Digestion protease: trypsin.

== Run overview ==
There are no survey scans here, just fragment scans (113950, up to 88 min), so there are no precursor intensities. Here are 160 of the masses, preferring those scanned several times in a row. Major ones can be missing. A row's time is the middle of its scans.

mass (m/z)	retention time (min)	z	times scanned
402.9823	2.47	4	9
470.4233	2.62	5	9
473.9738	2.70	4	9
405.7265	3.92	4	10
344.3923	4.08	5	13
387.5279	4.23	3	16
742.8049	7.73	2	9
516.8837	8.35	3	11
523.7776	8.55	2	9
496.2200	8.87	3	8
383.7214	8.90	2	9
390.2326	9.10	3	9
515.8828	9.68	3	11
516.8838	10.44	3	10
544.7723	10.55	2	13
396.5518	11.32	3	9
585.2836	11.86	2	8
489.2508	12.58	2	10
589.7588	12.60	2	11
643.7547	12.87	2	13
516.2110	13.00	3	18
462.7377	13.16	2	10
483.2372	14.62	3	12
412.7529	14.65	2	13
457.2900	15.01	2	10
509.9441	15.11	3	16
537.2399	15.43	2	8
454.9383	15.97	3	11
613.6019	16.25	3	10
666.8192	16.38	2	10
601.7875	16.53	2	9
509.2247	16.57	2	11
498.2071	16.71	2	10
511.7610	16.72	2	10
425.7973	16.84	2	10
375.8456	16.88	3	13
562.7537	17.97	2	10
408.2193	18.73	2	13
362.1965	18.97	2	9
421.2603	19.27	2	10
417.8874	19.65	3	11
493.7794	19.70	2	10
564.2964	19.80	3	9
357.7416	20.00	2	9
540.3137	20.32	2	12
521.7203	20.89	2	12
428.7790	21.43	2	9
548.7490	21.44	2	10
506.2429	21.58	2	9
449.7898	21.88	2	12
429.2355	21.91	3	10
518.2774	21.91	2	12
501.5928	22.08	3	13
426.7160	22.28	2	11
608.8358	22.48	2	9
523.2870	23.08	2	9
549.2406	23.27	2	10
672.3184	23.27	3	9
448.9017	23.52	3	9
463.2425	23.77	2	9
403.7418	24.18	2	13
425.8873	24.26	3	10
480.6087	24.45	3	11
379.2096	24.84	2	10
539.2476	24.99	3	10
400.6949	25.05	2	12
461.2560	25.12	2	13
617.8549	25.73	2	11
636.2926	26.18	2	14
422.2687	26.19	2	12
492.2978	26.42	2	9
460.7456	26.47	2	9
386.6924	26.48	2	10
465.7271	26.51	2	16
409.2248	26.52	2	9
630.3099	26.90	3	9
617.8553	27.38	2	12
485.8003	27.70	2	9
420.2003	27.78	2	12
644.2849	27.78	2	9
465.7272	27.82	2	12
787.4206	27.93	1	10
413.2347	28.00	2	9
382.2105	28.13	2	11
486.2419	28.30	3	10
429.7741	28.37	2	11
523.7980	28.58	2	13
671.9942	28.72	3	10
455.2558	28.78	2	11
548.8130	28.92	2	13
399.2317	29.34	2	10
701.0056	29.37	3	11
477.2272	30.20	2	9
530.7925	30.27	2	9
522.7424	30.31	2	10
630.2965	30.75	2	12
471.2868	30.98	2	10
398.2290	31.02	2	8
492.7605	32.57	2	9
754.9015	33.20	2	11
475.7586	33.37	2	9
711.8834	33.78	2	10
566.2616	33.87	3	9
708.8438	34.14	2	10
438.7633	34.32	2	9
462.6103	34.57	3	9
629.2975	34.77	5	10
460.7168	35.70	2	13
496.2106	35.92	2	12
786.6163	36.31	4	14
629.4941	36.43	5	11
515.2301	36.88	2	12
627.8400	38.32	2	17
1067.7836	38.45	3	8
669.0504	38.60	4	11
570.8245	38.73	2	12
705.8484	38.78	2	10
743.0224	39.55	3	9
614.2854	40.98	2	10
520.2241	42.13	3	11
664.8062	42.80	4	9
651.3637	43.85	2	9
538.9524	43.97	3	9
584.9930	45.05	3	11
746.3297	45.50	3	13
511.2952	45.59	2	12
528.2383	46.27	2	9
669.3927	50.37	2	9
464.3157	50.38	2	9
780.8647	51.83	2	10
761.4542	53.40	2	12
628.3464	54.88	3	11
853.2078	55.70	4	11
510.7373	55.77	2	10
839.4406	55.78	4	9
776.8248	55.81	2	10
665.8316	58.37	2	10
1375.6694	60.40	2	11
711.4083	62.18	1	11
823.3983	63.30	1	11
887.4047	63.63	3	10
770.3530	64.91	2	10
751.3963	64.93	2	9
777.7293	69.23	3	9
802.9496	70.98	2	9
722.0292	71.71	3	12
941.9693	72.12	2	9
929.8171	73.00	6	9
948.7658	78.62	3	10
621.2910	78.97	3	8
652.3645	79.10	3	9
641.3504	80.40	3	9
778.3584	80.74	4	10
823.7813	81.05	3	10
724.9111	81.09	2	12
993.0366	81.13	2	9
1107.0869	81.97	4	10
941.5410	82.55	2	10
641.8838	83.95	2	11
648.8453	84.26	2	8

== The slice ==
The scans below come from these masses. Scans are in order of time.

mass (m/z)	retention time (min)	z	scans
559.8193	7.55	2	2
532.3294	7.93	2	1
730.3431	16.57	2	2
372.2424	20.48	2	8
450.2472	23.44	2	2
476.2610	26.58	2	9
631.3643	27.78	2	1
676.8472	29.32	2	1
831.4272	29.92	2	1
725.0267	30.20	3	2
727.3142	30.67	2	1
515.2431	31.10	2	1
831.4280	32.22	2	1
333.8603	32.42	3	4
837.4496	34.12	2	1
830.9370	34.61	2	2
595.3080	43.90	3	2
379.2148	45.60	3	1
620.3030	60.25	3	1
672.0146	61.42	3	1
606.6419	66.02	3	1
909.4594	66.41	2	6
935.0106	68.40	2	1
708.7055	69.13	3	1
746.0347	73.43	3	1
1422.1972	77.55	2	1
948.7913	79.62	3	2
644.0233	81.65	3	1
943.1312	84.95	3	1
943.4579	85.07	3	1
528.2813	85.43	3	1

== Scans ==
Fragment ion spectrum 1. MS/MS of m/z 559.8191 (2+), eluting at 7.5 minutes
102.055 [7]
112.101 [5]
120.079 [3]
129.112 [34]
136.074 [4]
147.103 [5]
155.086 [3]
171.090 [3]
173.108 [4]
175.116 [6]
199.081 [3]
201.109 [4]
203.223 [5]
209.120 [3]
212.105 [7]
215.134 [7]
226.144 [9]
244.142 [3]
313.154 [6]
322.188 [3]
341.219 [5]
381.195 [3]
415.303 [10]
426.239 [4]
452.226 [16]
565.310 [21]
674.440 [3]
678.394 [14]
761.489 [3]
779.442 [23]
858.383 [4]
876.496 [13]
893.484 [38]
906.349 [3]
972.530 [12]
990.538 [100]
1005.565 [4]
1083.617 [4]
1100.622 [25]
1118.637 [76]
Annotation:
* 452.226 = y(4)
* 565.310 = y(5) +I
* 678.394 = y(6) +L
* 779.442 = y(7) +T
* 893.484 = y(8) +N
* 990.538 = y(9) +P
* 972.530 = y(9)-H2O
* 322.188 = b(3)-H2O
* 1118.637 = p
* 212.105 = internal PN
* 129.112 = imm R
* 136.074 = imm Y
Leading candidate: KPNTLIGYGR (99%)

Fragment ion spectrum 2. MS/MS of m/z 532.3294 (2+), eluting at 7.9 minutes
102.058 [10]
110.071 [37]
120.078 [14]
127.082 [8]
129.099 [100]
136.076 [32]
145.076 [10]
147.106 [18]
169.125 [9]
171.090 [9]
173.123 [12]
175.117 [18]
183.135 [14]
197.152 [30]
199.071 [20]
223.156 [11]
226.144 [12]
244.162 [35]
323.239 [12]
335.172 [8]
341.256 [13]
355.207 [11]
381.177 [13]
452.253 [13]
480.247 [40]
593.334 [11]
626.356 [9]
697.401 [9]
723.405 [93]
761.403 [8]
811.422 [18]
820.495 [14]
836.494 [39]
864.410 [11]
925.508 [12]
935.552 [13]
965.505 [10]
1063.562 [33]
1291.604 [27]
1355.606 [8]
Annotation:
* 244.162 = y(2) +PK
* 626.356 = y(6)
* 723.405 = y(7) +P
* 836.494 = y(8) +L
* 935.552 = y(9) +V
* 341.256 = b(3) +KVL
* 820.495 = b(8)
* 323.239 = b(3)-H2O
* 381.177 = internal PGPE
* 480.247 = internal PGPEV
Leading candidate: KVLPGPEVPK (99%)

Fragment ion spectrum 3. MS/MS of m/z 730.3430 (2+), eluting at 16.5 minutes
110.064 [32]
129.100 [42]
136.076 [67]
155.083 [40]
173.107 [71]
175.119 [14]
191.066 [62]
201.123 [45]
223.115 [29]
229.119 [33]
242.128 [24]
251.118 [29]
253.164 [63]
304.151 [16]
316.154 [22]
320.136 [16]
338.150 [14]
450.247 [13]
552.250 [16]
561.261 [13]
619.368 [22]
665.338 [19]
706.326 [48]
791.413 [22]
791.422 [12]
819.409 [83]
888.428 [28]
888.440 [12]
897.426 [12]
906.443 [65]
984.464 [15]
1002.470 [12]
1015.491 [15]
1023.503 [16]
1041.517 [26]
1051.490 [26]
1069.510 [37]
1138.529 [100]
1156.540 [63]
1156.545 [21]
Annotation:
* 191.066 = y(2) +DG
* 304.151 = y(3) +L
* 155.083 = b(2) +GP
* 706.326 = b(7)
* 819.409 = b(8) +I
* 906.443 = b(9) +S
* 1069.510 = b(10) +Y
* 1156.540 = b(11) +S
* 552.250 = b(6)-NH3
* 888.428 = b(9)-H2O
* 1051.490 = b(10)-H2O
* 1138.529 = b(11)-H2O
* 791.413 = a(8)
* 1041.517 = a(10)
* 201.123 = internal IS
* 229.119 = internal LD
* 450.247 = internal AQHI
* 136.076 = imm Y
Leading candidate: GPSQAQHISYSLDG (99%)

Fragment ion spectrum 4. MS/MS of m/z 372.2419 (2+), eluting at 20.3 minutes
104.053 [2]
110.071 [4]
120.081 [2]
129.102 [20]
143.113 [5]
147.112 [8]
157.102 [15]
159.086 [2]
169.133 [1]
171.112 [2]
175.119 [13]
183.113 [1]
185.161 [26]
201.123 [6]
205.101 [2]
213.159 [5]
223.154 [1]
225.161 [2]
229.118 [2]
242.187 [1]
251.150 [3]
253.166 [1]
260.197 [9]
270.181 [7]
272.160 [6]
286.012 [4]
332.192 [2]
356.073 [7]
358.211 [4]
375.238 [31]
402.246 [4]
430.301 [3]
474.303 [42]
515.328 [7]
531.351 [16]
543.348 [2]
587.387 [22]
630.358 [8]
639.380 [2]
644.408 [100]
Annotation:
* 175.119 = y(1) +R
* 375.238 = y(3) +SI
* 474.303 = y(4) +V
* 587.387 = y(5) +L
* 644.408 = y(6) +G
* 270.181 = b(3) +VGL
* 358.211 = y(3)-NH3
* 129.102 = a(2)
* 242.187 = a(3)
* 171.112 = internal GL
* 183.113 = internal SI-H2O
* 201.123 = internal SI
* 213.159 = internal LV
Leading candidate: VGLVSIR (99%)

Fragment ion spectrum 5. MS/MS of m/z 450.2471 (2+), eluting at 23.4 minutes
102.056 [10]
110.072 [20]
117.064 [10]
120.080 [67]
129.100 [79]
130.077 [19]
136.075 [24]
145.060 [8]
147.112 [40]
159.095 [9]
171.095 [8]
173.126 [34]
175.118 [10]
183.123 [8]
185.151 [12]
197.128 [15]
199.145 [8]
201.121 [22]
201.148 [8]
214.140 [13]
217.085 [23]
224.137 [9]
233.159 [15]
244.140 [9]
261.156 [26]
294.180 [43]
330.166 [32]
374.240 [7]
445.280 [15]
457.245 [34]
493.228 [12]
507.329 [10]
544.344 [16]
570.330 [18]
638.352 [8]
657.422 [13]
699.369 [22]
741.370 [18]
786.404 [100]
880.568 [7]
Annotation:
* 147.112 = y(1) +K
* 294.180 = y(2) +F
* 457.245 = y(3) +Y
* 570.330 = y(4) +L
* 699.369 = y(5) +E
* 786.404 = y(6) +S
* 201.121 = b(2) +IS
* 330.166 = b(3) +E
* 173.126 = a(2)
* 493.228 = internal SELY
* 102.056 = imm E
* 120.080 = imm F
* 136.075 = imm Y
Leading candidate: ISELYFK (50%); else ISEIYFK (50%)

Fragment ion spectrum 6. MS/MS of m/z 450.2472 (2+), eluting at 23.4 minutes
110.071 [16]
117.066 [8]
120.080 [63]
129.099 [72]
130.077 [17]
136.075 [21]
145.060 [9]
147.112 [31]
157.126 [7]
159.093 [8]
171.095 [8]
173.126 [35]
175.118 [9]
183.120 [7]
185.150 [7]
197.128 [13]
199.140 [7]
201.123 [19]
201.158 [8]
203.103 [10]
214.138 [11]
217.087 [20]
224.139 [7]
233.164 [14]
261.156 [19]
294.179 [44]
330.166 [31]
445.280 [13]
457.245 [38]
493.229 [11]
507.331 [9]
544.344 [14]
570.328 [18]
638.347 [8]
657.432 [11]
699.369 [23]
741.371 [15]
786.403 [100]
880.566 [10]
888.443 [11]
Annotation:
* 147.112 = y(1) +K
* 294.179 = y(2) +F
* 457.245 = y(3) +Y
* 570.328 = y(4) +L
* 699.369 = y(5) +E
* 786.403 = y(6) +S
* 201.123 = b(2) +IS
* 330.166 = b(3) +E
* 173.126 = a(2)
* 493.229 = internal SELY
* 120.080 = imm F
* 136.075 = imm Y
Leading candidate: ISELYFK (50%); else ISEIYFK (50%)

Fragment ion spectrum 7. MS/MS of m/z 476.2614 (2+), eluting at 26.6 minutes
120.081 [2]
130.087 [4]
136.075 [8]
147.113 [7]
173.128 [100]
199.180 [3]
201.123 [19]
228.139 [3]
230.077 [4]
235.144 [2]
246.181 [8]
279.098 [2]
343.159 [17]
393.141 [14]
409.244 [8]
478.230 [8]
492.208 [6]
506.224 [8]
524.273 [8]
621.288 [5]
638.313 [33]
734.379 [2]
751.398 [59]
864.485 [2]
Annotation:
* 147.113 = y(1) +K
* 246.181 = y(2) +V
* 409.244 = y(3) +Y
* 524.273 = y(4) +D
* 638.313 = y(5) +N
* 751.398 = y(6) +I
* 864.485 = y(7) +L
* 201.123 = b(2) +SL
* 130.087 = y(1)-NH3
* 621.288 = y(5)-NH3
* 173.128 = a(2)
* 230.077 = internal ND
* 279.098 = internal DY
* 343.159 = internal IND
* 393.141 = internal NDY
* 492.208 = internal NDYV
* 506.224 = internal INDY
* 136.075 = imm Y
Leading candidate: SLINDYVK (99%)

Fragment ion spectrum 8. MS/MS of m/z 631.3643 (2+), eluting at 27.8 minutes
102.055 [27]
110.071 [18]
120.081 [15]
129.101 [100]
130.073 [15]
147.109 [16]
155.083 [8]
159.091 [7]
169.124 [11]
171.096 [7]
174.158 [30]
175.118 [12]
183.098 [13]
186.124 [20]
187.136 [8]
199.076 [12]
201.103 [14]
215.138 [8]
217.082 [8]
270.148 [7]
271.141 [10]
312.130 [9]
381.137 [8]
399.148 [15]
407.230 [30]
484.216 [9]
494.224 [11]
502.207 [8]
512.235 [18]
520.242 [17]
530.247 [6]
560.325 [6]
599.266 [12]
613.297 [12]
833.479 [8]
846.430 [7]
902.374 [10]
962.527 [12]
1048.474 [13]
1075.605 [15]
Annotation:
* 407.230 = y(3) +PYK
* 833.479 = y(7)
* 962.527 = y(8) +E
* 1075.605 = y(9) +L
* 186.124 = b(2) +GK
* 129.101 = y(1)-H2O
* 102.055 = imm E
Leading candidate: GKLEDVVLPYK with an M+1 precursor (85%); else something unlisted (15%)

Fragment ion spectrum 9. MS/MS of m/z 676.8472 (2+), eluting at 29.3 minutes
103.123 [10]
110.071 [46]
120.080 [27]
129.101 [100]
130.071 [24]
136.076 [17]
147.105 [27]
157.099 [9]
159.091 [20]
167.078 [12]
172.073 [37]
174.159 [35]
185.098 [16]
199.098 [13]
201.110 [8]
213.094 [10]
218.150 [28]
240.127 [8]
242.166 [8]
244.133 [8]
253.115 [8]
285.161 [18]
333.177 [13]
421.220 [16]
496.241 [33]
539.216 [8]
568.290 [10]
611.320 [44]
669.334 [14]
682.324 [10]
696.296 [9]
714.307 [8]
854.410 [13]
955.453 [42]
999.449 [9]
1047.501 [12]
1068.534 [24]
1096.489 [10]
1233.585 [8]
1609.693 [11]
Annotation:
* 611.320 = y(5)
* 854.410 = y(7) +NE
* 955.453 = y(8) +T
* 1068.534 = y(9) +I
* 172.073 = b(2) +GN
* 285.161 = b(3) +I
* 129.101 = y(1)-H2O
* 120.080 = imm F
* 136.076 = imm Y
Leading candidate: GNIITNEPGFYK (90%)

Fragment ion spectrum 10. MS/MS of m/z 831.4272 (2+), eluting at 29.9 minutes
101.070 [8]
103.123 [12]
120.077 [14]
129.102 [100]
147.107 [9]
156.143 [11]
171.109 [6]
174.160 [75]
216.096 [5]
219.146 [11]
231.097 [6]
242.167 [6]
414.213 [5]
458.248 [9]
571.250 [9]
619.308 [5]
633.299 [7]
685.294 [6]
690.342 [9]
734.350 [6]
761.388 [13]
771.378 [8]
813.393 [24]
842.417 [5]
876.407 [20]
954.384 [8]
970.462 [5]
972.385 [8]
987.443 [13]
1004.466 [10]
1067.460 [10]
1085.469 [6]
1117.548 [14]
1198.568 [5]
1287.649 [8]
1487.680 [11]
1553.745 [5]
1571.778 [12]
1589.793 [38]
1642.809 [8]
Annotation:
* 619.308 = y(6)
* 690.342 = y(7) +A
* 761.388 = y(8) +A
* 876.407 = y(9) +N[+0.9840]
* 1004.466 = y(10) +Q
* 1117.548 = y(11) +L
* 1287.649 = y(13) +GL
* 129.102 = y(1)-H2O
* 987.443 = y(10)-NH3
* 414.213 = b(4)-H2O
* 219.146 = a(2)
* 101.070 = imm Q
Leading candidate: FVQGLLQN[+0.9840]AASNAEAK (90%)

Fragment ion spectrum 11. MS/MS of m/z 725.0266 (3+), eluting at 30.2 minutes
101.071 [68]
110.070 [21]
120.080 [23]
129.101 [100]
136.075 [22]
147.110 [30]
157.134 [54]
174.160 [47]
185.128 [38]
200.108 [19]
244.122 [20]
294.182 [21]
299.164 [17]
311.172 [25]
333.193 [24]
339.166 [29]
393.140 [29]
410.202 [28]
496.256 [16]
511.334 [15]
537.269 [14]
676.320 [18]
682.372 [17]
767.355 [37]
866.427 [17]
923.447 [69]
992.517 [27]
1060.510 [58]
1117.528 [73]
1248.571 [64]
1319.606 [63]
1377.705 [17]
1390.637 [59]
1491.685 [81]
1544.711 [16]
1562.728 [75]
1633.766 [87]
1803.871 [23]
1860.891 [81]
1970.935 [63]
Annotation:
* 294.182 = y(2) +FK
* 537.269 = y(4) +DQ
* 767.355 = y(6) +TE
* 866.427 = y(7) +V
* 923.447 = y(8) +G
* 1060.510 = y(9) +H
* 1117.528 = y(10) +G
* 1248.571 = y(11) +M
* 1319.606 = y(12) +A
* 1390.637 = y(13) +A
* 1491.685 = y(14) +T
* 1562.728 = y(15) +A
* 1633.766 = y(16) +A
* 1803.871 = y(18) +GL
* 1860.891 = y(19) +G
* 185.128 = b(2) +LA
* 129.101 = y(1)-H2O
* 1544.711 = y(15)-H2O
* 1970.935 = y(20)-H2O
* 410.202 = b(5)-NH3
* 157.134 = a(2)
* 101.071 = imm Q
* 110.070 = imm H
* 120.080 = imm F
Leading candidate: LAQGGLAATAAMGHGVTEDQFK (99%)

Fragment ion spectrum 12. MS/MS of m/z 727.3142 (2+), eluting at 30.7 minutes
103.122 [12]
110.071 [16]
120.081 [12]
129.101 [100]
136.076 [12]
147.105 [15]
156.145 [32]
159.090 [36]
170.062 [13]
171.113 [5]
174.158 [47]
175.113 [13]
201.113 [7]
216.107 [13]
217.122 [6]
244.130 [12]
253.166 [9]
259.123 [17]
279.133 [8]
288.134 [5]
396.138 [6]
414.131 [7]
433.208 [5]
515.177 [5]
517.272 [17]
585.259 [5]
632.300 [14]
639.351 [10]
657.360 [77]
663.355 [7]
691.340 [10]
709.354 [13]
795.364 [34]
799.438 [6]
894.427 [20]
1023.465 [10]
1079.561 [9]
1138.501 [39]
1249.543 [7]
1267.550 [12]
Annotation:
* 517.272 = y(4)
* 632.300 = y(5) +D
* 795.364 = y(6) +Y
* 894.427 = y(7) +V
* 1023.465 = y(8) +E
* 1138.501 = y(9) +D
* 1267.550 = y(10) +E
* 1249.543 = y(10)-H2O
* 288.134 = a(2)
* 136.076 = imm Y
* 159.090 = imm W
Leading candidate: WEDEVYDLNDR (99%)

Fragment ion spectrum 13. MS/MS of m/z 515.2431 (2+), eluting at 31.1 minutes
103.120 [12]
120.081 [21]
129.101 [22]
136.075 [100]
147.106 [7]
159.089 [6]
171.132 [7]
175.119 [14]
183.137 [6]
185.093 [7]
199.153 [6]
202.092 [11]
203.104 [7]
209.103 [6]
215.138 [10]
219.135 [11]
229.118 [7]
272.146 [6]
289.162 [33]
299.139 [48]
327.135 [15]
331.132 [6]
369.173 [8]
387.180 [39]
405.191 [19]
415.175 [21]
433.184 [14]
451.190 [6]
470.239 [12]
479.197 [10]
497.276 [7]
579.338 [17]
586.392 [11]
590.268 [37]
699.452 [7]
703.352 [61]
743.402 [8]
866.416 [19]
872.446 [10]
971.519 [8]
Annotation:
* 175.119 = y(1) +R
* 289.162 = y(2) +N
* 590.268 = y(4) +WD
* 703.352 = y(5) +I
* 866.416 = y(6) +Y
* 327.135 = b(2) +YY
* 299.139 = a(2)
* 136.075 = imm Y
Leading candidate: YYIWDNR (98%)

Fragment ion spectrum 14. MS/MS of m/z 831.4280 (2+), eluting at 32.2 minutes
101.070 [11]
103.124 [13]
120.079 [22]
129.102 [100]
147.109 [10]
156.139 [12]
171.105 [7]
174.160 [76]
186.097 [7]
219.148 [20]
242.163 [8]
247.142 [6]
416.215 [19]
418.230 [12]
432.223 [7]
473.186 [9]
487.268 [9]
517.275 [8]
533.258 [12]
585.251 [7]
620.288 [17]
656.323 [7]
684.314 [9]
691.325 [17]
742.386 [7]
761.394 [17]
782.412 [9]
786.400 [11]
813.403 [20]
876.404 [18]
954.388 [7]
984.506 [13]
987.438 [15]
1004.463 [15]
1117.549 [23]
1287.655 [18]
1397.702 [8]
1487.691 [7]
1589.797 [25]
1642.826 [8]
Same precursor as scan 10, but 2 min later. A modification may sit on another residue here, which would move the fragments between the two sites. The peaks in common include scan 10's y(9), y(10), y(11) and y(13).
Annotation:
* 418.230 = y(4)
* 533.258 = y(5) +N[+0.9840]
* 620.288 = y(6) +S
* 691.325 = y(7) +A
* 876.404 = y(9) +NA
* 1004.463 = y(10) +Q
* 1117.549 = y(11) +L
* 1287.655 = y(13) +GL
* 247.142 = b(2) +FV
* 432.223 = b(4) +QG
* 129.102 = y(1)-H2O
* 987.438 = y(10)-NH3
* 1397.702 = y(14)-H2O
* 219.148 = a(2)
* 101.070 = imm Q
* 120.079 = imm F
Leading candidate: FVQGLLQNAASN[+0.9840]AEAK (99%)

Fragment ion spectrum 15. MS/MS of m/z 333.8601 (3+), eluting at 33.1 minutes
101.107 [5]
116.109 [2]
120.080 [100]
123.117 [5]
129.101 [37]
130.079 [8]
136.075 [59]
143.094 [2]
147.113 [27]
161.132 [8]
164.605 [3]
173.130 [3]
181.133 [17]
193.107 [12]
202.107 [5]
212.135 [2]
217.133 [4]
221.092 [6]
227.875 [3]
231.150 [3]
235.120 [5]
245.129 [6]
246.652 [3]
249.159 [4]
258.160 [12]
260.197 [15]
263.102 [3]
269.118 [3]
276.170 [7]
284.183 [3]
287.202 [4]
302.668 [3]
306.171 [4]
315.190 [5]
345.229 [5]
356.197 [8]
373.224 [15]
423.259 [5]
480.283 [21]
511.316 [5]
Annotation:
* 147.113 = y(1) +K
* 260.197 = y(2) +I
* 423.259 = y(3) +Y
* 212.135 = y(3) 2+
* 480.283 = y(4) +G
* 276.170 = b(2) +KF
* 373.224 = b(3) +P
* 129.101 = y(1)-H2O
* 258.160 = b(2)-H2O
* 356.197 = b(3)-NH3
* 101.107 = a(1)
* 345.229 = a(3)
* 217.133 = internal FP-CO
* 221.092 = internal GY
* 245.129 = internal FP
* 120.080 = imm F
* 136.075 = imm Y
Leading candidate: KFPFGYIK (99%)

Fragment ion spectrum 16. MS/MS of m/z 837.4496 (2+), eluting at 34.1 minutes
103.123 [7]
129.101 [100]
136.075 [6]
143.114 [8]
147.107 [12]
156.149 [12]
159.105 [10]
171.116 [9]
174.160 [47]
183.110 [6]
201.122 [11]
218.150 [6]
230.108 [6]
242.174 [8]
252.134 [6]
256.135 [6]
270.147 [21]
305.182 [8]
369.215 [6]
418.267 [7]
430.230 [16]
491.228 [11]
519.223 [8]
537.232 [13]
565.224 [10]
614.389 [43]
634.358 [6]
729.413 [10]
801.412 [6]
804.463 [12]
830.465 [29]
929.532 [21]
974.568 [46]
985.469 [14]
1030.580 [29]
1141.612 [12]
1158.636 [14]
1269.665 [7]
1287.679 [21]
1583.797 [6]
Annotation:
* 218.150 = y(2) +AK
* 305.182 = y(3) +S
* 418.267 = y(4) +L
* 614.389 = y(6) +PV
* 729.413 = y(7) +D
* 830.465 = y(8) +T
* 929.532 = y(9) +V
* 1030.580 = y(10) +T
* 1158.636 = y(11) +Q
* 1287.679 = y(12) +E
* 201.122 = b(2) +IS
* 129.101 = y(1)-H2O
* 1141.612 = y(11)-NH3
* 1269.665 = y(12)-H2O
* 183.110 = b(2)-H2O
* 270.147 = b(3)-H2O
* 369.215 = b(4)-H2O
* 430.230 = internal QTVT
Leading candidate: ISSVEQTVTDPVLSAK (99%)

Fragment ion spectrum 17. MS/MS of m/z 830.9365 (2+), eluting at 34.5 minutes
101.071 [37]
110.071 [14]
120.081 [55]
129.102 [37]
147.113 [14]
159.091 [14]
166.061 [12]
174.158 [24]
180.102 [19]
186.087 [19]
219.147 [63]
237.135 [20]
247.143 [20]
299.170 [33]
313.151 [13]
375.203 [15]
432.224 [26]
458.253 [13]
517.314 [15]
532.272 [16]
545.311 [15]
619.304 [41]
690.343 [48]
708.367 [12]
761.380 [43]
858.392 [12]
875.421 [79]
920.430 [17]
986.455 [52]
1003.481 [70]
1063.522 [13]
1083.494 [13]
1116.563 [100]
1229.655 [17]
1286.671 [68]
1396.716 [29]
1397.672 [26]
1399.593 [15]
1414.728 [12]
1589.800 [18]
Against scan 10, the neutral mass is about 0.98 Da lighter. Recurring here: scan 10's y(6), y(7) and y(8). Moved by the same mass: scan 10's y(9) to 875.421, y(10) to 1003.481, y(11) to 1116.563, y(13) to 1286.671.
Annotation:
* 147.113 = y(1) +K
* 532.272 = y(5)
* 619.304 = y(6) +S
* 690.343 = y(7) +A
* 761.380 = y(8) +A
* 875.421 = y(9) +N
* 1003.481 = y(10) +Q
* 1116.563 = y(11) +L
* 1229.655 = y(12) +L
* 1286.671 = y(13) +G
* 1414.728 = y(14) +Q
* 247.143 = b(2) +FV
* 375.203 = b(3) +Q
* 432.224 = b(4) +G
* 545.311 = b(5) +L
* 129.102 = y(1)-H2O
* 858.392 = y(9)-NH3
* 986.455 = y(10)-NH3
* 1396.716 = y(14)-H2O
* 219.147 = a(2)
* 517.314 = a(5)
* 186.087 = internal QG
* 299.170 = internal QGL
* 101.071 = imm Q
* 120.081 = imm F
Leading candidate: FVQGLLQNAASNAEAK (99%)

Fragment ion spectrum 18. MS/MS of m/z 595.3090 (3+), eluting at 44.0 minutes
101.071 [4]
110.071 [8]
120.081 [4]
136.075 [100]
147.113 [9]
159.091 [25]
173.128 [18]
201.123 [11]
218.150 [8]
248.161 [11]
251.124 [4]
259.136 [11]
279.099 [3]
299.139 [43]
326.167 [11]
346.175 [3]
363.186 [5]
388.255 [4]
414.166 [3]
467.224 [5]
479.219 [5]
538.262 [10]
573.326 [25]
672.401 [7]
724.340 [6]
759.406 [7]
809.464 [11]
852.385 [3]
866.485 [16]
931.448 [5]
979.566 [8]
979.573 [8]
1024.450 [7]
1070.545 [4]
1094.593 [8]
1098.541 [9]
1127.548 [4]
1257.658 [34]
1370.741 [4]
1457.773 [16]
Annotation:
* 147.113 = y(1) +K
* 218.150 = y(2) +A
* 388.255 = y(4) +GL
* 672.401 = y(7) +NAV
* 809.464 = y(8) +H
* 866.485 = y(9) +G
* 979.566 = y(10) +L
* 1094.593 = y(11) +D
* 1257.658 = y(12) +Y
* 1370.741 = y(13) +I
* 1457.773 = y(14) +S
* 414.166 = b(3) +YYS
* 201.123 = y(2)-NH3
* 299.139 = a(2)
* 279.099 = internal YD
* 110.071 = imm H
* 136.075 = imm Y
Leading candidate: YYSIYDLGHNAVGLAK (90%)

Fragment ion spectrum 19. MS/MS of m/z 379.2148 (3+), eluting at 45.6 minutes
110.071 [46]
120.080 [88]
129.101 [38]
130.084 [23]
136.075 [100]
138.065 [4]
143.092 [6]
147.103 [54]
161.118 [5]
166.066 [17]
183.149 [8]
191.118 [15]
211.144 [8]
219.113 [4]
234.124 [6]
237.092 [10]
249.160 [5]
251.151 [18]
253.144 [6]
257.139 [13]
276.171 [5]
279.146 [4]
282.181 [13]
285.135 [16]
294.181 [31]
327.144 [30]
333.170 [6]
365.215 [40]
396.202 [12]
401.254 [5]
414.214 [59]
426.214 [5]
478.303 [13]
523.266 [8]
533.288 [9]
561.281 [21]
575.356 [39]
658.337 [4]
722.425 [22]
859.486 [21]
Annotation:
* 294.181 = y(2) +FK
* 365.215 = y(3) +A
* 478.303 = y(4) +L
* 575.356 = y(5) +P
* 722.425 = y(6) +F
* 859.486 = y(7) +H
* 414.214 = b(3) +YIH
* 561.281 = b(4) +F
* 658.337 = b(5) +P
* 129.101 = y(1)-H2O
* 276.171 = y(2)-H2O
* 396.202 = b(3)-H2O
* 249.160 = a(2)
* 533.288 = a(4)
* 183.149 = internal PL-CO
* 191.118 = internal AF-CO
* 211.144 = internal PL
* 219.113 = internal AF
* 251.151 = internal IH
* 257.139 = internal HF-CO
* 282.181 = internal PLA
* 285.135 = internal HF
* 110.071 = imm H
* 120.080 = imm F
* 136.075 = imm Y
Leading candidate: YIHFPLAFK (98%)

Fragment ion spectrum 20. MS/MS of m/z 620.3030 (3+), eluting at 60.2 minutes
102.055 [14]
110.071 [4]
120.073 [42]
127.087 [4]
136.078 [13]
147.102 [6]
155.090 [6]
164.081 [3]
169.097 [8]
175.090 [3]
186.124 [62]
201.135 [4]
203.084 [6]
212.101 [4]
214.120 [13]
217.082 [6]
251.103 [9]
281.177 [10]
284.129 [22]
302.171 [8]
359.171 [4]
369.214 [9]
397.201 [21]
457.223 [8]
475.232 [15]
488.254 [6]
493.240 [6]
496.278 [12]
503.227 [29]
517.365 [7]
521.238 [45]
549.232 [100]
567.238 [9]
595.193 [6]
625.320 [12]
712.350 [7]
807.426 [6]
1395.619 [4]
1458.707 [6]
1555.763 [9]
Annotation: nothing assigned
Leading candidate: no confident match

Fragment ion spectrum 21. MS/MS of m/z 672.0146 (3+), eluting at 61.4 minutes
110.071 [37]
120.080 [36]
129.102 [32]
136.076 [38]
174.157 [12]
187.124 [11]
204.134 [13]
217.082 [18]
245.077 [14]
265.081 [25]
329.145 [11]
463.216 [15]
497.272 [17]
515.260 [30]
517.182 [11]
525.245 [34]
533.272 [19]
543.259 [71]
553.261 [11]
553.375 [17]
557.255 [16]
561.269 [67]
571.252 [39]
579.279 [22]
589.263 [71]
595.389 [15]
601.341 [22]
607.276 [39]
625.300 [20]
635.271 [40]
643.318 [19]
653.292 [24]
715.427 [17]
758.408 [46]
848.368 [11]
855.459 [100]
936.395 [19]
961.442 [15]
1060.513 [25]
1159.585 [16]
Annotation:
* 204.134 = y(2) +GK
* 463.216 = y(5) +GSD
* 758.408 = y(8) +PVV
* 855.459 = y(9) +P
* 245.077 = b(2) +DE
* 848.368 = b(7)
* 961.442 = b(8) +L
* 1060.513 = b(9) +V
* 1159.585 = b(10) +V
* 129.102 = y(1)-H2O
* 217.082 = a(2)
* 110.071 = imm H
* 120.080 = imm F
* 136.076 = imm Y
Leading candidate: DEYGVFHLVVPPVVGSDGK (90%)

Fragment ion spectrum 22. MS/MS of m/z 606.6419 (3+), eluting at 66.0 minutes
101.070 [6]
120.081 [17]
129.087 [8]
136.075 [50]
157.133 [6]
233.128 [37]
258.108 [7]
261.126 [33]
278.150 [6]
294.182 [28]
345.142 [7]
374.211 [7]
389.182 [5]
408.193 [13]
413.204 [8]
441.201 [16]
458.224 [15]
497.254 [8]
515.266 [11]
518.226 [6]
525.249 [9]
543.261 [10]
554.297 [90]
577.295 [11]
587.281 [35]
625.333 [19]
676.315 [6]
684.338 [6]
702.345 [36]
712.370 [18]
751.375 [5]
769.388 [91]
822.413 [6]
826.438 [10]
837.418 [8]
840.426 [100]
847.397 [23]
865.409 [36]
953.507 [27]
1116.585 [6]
Annotation:
* 294.182 = y(2) +FK
* 554.297 = y(4) +PY
* 625.333 = y(5) +A
* 712.370 = y(6) +S
* 769.388 = y(7) +G
* 840.426 = y(8) +A
* 953.507 = y(9) +L
* 258.108 = b(2) +QE
* 345.142 = b(3) +S
* 458.224 = b(4) +L
* 702.345 = b(6) +FP
* 865.409 = b(7) +Y
* 751.375 = y(7)-H2O
* 822.413 = y(8)-H2O
* 441.201 = b(4)-NH3
* 587.281 = b(5)-H2O
* 684.338 = b(6)-H2O
* 847.397 = b(7)-H2O
* 101.070 = a(1)
* 837.418 = a(7)
* 233.128 = internal PY-CO
* 261.126 = internal PY
* 408.193 = internal FPY
* 120.081 = imm F
* 136.075 = imm Y
Leading candidate: QESLFPYLAGSAPYFK (99%)

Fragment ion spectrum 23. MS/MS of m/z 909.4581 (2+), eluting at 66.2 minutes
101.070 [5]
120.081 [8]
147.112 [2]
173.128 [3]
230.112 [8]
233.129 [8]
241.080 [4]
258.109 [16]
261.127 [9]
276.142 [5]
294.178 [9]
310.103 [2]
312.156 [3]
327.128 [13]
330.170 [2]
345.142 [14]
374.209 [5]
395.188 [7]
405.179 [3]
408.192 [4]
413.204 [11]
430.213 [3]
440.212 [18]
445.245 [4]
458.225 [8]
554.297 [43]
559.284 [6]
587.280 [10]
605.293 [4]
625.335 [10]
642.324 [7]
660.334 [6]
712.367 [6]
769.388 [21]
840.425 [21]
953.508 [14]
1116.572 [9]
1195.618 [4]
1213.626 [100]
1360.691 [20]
The same neutral mass as scan 22, at another charge and at about the same time. Recurring here: scan 22's b(4), y(2), y(4), y(5), y(6), y(7), y(8) and y(9).
Annotation:
* 147.112 = y(1) +K
* 294.178 = y(2) +F
* 554.297 = y(4) +PY
* 625.335 = y(5) +A
* 712.367 = y(6) +S
* 769.388 = y(7) +G
* 840.425 = y(8) +A
* 953.508 = y(9) +L
* 1116.572 = y(10) +Y
* 1213.626 = y(11) +P
* 1360.691 = y(12) +F
* 258.109 = b(2) +QE
* 345.142 = b(3) +S
* 458.225 = b(4) +L
* 605.293 = b(5) +F
* 1195.618 = y(11)-H2O
* 241.080 = b(2)-NH3
* 327.128 = b(3)-H2O
* 440.212 = b(4)-H2O
* 587.280 = b(5)-H2O
* 101.070 = a(1)
* 230.112 = a(2)
* 374.209 = internal PYL
* 408.192 = internal FPY
* 445.245 = internal SLFP
* 120.081 = imm F
Leading candidate: QESLFPYLAGSAPYFK (99%)

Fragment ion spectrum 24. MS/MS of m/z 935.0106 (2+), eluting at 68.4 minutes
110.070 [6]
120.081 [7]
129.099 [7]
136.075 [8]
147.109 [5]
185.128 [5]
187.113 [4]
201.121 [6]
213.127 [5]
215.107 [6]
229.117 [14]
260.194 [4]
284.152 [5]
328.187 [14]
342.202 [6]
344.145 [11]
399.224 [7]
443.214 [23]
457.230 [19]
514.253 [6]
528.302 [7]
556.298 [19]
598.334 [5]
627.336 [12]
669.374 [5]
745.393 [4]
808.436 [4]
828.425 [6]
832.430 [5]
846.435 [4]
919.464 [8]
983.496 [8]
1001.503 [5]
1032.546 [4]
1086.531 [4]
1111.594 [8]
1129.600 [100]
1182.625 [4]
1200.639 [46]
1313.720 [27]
Annotation:
* 598.334 = y(6)
* 745.393 = y(7) +F
* 832.430 = y(8) +S
* 919.464 = y(9) +S
* 1032.546 = y(10) +L
* 1129.600 = y(11) +P
* 1200.639 = y(12) +A
* 1313.720 = y(13) +L
* 229.117 = b(2) +ID
* 342.202 = b(3) +I
* 457.230 = b(4) +D
* 556.298 = b(5) +V
* 669.374 = b(6) +L
* 1111.594 = y(11)-H2O
* 1182.625 = y(12)-H2O
* 201.121 = a(2)
* 528.302 = a(5)
* 185.128 = internal LA
* 328.187 = internal IDV
* 344.145 = internal DID
* 399.224 = internal DVLA
* 443.214 = internal DIDV
* 110.070 = imm H
* 120.081 = imm F
Leading candidate: IDIDVLAPLSSFAATAHK (99%)

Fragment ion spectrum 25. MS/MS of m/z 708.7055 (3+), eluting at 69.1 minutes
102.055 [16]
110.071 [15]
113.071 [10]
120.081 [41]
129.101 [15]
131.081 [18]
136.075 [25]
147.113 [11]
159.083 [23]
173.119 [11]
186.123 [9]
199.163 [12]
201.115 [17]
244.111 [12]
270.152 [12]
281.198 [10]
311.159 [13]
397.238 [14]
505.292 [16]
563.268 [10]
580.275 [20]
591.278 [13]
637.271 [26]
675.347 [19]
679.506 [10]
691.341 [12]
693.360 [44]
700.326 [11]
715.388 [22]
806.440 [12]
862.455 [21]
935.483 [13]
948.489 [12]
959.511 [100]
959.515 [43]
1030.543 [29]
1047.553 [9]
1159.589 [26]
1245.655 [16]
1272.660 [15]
Annotation:
* 147.113 = y(1) +K
* 715.388 = y(6)
* 862.455 = y(7) +F
* 959.511 = y(8) +P
* 1030.543 = y(9) +A
* 1159.589 = y(10) +E
* 591.278 = b(6)
* 129.101 = y(1)-H2O
* 131.081 = a(2)
* 580.275 = internal PATYF
* 693.360 = internal PATYFL
* 102.055 = imm E
* 110.071 = imm H
* 120.081 = imm F
* 136.075 = imm Y
Leading candidate: GTPATYFLIEAPFGNFHLK with an M+1 precursor (90%)

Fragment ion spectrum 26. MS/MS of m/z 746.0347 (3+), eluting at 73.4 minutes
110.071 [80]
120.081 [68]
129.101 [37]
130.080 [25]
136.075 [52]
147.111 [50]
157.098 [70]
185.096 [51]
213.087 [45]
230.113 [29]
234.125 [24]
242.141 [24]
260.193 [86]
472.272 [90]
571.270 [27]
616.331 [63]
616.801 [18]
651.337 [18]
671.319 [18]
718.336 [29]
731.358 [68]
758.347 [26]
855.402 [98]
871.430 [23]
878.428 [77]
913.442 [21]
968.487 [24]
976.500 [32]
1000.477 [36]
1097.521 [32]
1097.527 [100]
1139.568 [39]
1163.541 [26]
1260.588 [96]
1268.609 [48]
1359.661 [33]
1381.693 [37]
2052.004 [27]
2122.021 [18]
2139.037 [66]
Annotation:
* 147.111 = y(1) +K
* 260.193 = y(2) +I
* 472.272 = y(4) +PD
* 616.331 = y(6) +GS
* 976.500 = y(9) +VFN
* 1139.568 = y(10) +Y
* 1268.609 = y(11) +E
* 1381.693 = y(12) +L
* 2052.004 = y(18)
* 2139.037 = y(19) +S
* 571.270 = b(6)
* 718.336 = b(7) +F
* 855.402 = b(8) +H
* 968.487 = b(9) +L
* 1097.527 = b(10) +E
* 1260.588 = b(11) +Y
* 1359.661 = b(12) +V
* 129.101 = y(1)-H2O
* 2122.021 = y(19)-NH3
* 671.319 = b(12)-H2O 2+
* 157.098 = a(2)
* 213.087 = internal PD
* 110.071 = imm H
* 120.081 = imm F
* 136.075 = imm Y
Leading candidate: PSGSLEFHLEYVFNGSPDIK (99%)

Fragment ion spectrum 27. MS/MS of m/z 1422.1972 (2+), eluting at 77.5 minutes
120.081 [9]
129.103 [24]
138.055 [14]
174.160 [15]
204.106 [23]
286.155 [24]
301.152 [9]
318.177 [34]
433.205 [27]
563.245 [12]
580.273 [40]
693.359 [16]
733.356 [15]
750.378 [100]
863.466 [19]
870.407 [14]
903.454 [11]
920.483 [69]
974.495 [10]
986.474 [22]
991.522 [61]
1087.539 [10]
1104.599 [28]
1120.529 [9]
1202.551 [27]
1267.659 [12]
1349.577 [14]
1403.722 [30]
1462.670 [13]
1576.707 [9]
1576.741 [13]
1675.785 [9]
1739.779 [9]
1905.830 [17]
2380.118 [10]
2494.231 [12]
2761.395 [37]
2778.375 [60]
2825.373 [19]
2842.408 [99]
Annotation:
* 318.177 = y(3) +NGK
* 433.205 = y(4) +D
* 580.273 = y(5) +F
* 693.359 = y(6) +L
* 750.378 = y(7) +G
* 863.466 = y(8) +I
* 920.483 = y(9) +G
* 991.522 = y(10) +A
* 1104.599 = y(11) +L
* 1267.659 = y(12) +Y
* 286.155 = b(2) +VW
* 986.474 = b(8)
* 1202.551 = b(10) +TD
* 1349.577 = b(11) +M[+15.9949]
* 1462.670 = b(12) +I
* 1576.707 = b(13) +N
* 1739.779 = b(14) +Y
* 129.103 = y(1)-H2O
* 301.152 = y(3)-NH3
* 563.245 = y(5)-NH3
* 733.356 = y(7)-NH3
* 903.454 = y(9)-NH3
* 974.495 = y(10)-NH3
* 2494.231 = y(23)-CH4SO
* 1675.785 = b(14)-CH4SO
* 120.081 = imm F
Leading candidate: VWLSFTHDTDM[+15.9949]INYLAGIGLFDNGK (90%)

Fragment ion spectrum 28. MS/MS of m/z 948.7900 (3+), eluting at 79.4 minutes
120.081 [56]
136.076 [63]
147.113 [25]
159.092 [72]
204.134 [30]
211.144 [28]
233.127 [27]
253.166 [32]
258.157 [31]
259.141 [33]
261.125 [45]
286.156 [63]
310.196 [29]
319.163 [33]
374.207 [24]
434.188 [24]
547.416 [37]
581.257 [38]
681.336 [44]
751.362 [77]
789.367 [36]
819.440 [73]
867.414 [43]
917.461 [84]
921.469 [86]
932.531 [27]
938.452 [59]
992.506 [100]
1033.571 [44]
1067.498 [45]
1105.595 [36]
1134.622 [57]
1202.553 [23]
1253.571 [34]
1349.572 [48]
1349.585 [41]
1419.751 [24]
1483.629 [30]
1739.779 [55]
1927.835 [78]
Relative to scan 27, this peptide measures about 0.97 Da heavier. Recurring here: scan 27's b(2), b(10), b(11) and b(14). Moved by the same mass: scan 27's y(7) to 751.362, y(9) to 921.469, y(10) to 992.506.
Annotation:
* 147.113 = y(1) +K
* 204.134 = y(2) +G
* 319.163 = y(3) +N[+0.9840]
* 434.188 = y(4) +D
* 581.257 = y(5) +F
* 751.362 = y(7) +GL
* 921.469 = y(9) +GI
* 992.506 = y(10) +A
* 1105.595 = y(11) +L
* 286.156 = b(2) +VW
* 1202.553 = b(10)
* 1349.585 = b(11) +M[+15.9949]
* 1739.779 = b(14) +INY
* 1067.498 = b(19)-NH3 2+
* 258.157 = a(2)
* 261.125 = internal M[+15.9949]I
* 120.081 = imm F
* 136.076 = imm Y
* 159.092 = imm W
Leading candidate: VWLSFTHDTDM[+15.9949]INYLAGIGLFDN[+0.9840]GK (99%)

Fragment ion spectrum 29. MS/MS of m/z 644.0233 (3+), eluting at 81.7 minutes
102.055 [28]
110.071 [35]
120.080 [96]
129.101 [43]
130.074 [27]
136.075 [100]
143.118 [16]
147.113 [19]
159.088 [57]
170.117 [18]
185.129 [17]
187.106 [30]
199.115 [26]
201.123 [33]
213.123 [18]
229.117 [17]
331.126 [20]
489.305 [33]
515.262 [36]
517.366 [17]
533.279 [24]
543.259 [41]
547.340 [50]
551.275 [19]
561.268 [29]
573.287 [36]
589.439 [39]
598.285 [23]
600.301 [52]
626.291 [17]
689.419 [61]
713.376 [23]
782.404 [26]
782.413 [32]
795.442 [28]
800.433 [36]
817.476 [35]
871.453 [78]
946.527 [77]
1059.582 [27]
Annotation:
* 147.113 = y(1) +K
* 489.305 = y(5)
* 689.419 = y(7) +SL
* 817.476 = y(8) +Q
* 946.527 = y(9) +E
* 600.301 = b(5)
* 713.376 = b(6) +L
* 871.453 = b(8) +SA
* 129.101 = y(1)-H2O
* 201.123 = y(2)-NH3
* 782.404 = b(7)-H2O
* 102.055 = imm E
Leading candidate: KDENILSAIEQSLSLAAK (90%)

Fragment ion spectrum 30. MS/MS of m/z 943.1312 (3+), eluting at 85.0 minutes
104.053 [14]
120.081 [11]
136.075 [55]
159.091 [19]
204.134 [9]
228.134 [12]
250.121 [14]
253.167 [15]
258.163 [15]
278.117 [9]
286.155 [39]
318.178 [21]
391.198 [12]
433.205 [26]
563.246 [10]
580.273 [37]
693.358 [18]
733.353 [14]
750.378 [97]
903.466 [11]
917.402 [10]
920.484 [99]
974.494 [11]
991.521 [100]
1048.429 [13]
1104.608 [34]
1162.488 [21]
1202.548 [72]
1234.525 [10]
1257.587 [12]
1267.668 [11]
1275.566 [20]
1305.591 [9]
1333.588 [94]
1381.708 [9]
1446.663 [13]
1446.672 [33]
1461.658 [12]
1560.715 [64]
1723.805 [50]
Against scan 27, the neutral mass is about 16.01 Da lighter. Recurring here: scan 27's y(4), y(5), y(6), y(7), y(9), y(10), y(11) and y(12). Moved by the same mass: that scan's b(11) to 1333.588, b(12) to 1446.672, b(13) to 1560.715.
Annotation:
* 204.134 = y(2) +GK
* 318.178 = y(3) +N
* 433.205 = y(4) +D
* 580.273 = y(5) +F
* 693.358 = y(6) +L
* 750.378 = y(7) +G
* 920.484 = y(9) +GI
* 991.521 = y(10) +A
* 1104.608 = y(11) +L
* 1267.668 = y(12) +Y
* 1381.708 = y(13) +N
* 286.155 = b(2) +VW
* 1202.548 = b(10)
* 1333.588 = b(11) +M
* 1446.672 = b(12) +I
* 1560.715 = b(13) +N
* 563.246 = y(5)-NH3
* 733.353 = y(7)-NH3
* 974.494 = y(10)-NH3
* 258.163 = a(2)
* 1305.591 = a(11)
* 228.134 = internal IN
* 391.198 = internal INY
* 104.053 = imm M
* 120.081 = imm F
* 136.075 = imm Y
* 159.091 = imm W
Leading candidate: VWLSFTHDTDMINYLAGIGLFDNGK (99%)

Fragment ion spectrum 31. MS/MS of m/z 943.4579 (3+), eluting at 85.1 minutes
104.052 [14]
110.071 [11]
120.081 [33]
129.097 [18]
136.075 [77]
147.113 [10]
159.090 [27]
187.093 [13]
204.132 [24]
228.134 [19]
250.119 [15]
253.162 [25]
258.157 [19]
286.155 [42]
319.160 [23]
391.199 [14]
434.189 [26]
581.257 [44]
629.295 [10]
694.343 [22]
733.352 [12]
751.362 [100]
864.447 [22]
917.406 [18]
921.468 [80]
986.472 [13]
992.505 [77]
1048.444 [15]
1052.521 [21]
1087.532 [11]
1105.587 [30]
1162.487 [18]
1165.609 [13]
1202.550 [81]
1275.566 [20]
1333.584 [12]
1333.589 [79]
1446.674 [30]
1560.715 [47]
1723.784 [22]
Relative to scan 30, this peptide measures about 0.98 Da heavier. Recurring here: that scan's b(2), b(10), b(11), b(12), b(13) and y(2). Shifted by that mass: scan 30's y(3) to 319.160, y(4) to 434.189, y(5) to 581.257, y(6) to 694.343, y(7) to 751.362.
Annotation:
* 147.113 = y(1) +K
* 204.132 = y(2) +G
* 319.160 = y(3) +N[+0.9840]
* 434.189 = y(4) +D
* 581.257 = y(5) +F
* 694.343 = y(6) +L
* 751.362 = y(7) +G
* 864.447 = y(8) +I
* 921.468 = y(9) +G
* 992.505 = y(10) +A
* 1105.587 = y(11) +L
* 286.155 = b(2) +VW
* 986.472 = b(8)
* 1202.550 = b(10) +TD
* 1333.589 = b(11) +M
* 1446.674 = b(12) +I
* 1560.715 = b(13) +N
* 1723.784 = b(14) +Y
* 733.352 = y(7)-H2O
* 258.157 = a(2)
* 228.134 = internal IN
* 391.199 = internal INY
* 104.052 = imm M
* 110.071 = imm H
* 120.081 = imm F
* 136.075 = imm Y
* 159.090 = imm W
Leading candidate: VWLSFTHDTDMINYLAGIGLFDN[+0.9840]GK (99%)

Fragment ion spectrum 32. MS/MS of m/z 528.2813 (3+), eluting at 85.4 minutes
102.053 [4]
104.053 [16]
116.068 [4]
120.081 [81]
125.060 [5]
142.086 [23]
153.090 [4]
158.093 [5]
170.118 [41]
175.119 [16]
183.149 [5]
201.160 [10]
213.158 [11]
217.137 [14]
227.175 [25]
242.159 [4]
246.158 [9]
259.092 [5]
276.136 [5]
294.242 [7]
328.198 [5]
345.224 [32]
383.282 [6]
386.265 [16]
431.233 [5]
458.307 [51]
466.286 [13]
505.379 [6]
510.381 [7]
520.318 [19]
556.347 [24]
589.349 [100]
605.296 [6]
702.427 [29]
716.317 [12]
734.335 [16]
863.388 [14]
Annotation:
* 175.119 = y(1) +R
* 246.158 = y(2) +A
* 345.224 = y(3) +V
* 458.307 = y(4) +L
* 589.349 = y(5) +M
* 702.427 = y(6) +I
* 605.296 = b(5)
* 734.335 = b(6) +E
* 158.093 = y(1)-NH3
* 328.198 = y(3)-NH3
* 716.317 = b(6)-H2O
* 863.388 = b(7)-H2O
* 213.158 = internal LV
* 259.092 = internal EE
* 102.053 = imm E
* 104.053 = imm M
* 120.081 = imm F
Leading candidate: QLSFEEFIMLVAR (99%)

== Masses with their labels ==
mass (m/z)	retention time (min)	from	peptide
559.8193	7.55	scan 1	KPNTLIGYGR
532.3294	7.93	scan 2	KVLPGPEVPK
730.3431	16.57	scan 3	GPSQAQHISYSLDG
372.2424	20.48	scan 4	VGLVSIR
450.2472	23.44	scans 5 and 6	ISELYFK (I or L uncertain)
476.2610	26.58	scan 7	SLINDYVK
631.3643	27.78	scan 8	GKLEDVVLPYK with an M+1 precursor
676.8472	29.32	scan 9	GNIITNEPGFYK
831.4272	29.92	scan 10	FVQGLLQN[+0.9840]AASNAEAK
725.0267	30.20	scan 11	LAQGGLAATAAMGHGVTEDQFK
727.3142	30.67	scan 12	WEDEVYDLNDR
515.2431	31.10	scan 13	YYIWDNR
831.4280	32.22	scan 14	FVQGLLQNAASN[+0.9840]AEAK
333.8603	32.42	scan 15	KFPFGYIK
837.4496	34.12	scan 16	ISSVEQTVTDPVLSAK
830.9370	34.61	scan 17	FVQGLLQNAASNAEAK
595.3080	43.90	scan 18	YYSIYDLGHNAVGLAK
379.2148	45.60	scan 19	YIHFPLAFK
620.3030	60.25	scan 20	unassigned
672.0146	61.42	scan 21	DEYGVFHLVVPPVVGSDGK
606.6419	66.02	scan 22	QESLFPYLAGSAPYFK
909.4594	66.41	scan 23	QESLFPYLAGSAPYFK
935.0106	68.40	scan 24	IDIDVLAPLSSFAATAHK
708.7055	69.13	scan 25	GTPATYFLIEAPFGNFHLK with an M+1 precursor
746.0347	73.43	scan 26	PSGSLEFHLEYVFNGSPDIK
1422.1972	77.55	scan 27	VWLSFTHDTDM[+15.9949]INYLAGIGLFDNGK
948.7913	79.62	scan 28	VWLSFTHDTDM[+15.9949]INYLAGIGLFDN[+0.9840]GK
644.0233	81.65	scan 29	KDENILSAIEQSLSLAAK
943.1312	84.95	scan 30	VWLSFTHDTDMINYLAGIGLFDNGK
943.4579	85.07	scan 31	VWLSFTHDTDMINYLAGIGLFDN[+0.9840]GK
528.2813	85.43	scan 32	QLSFEEFIMLVAR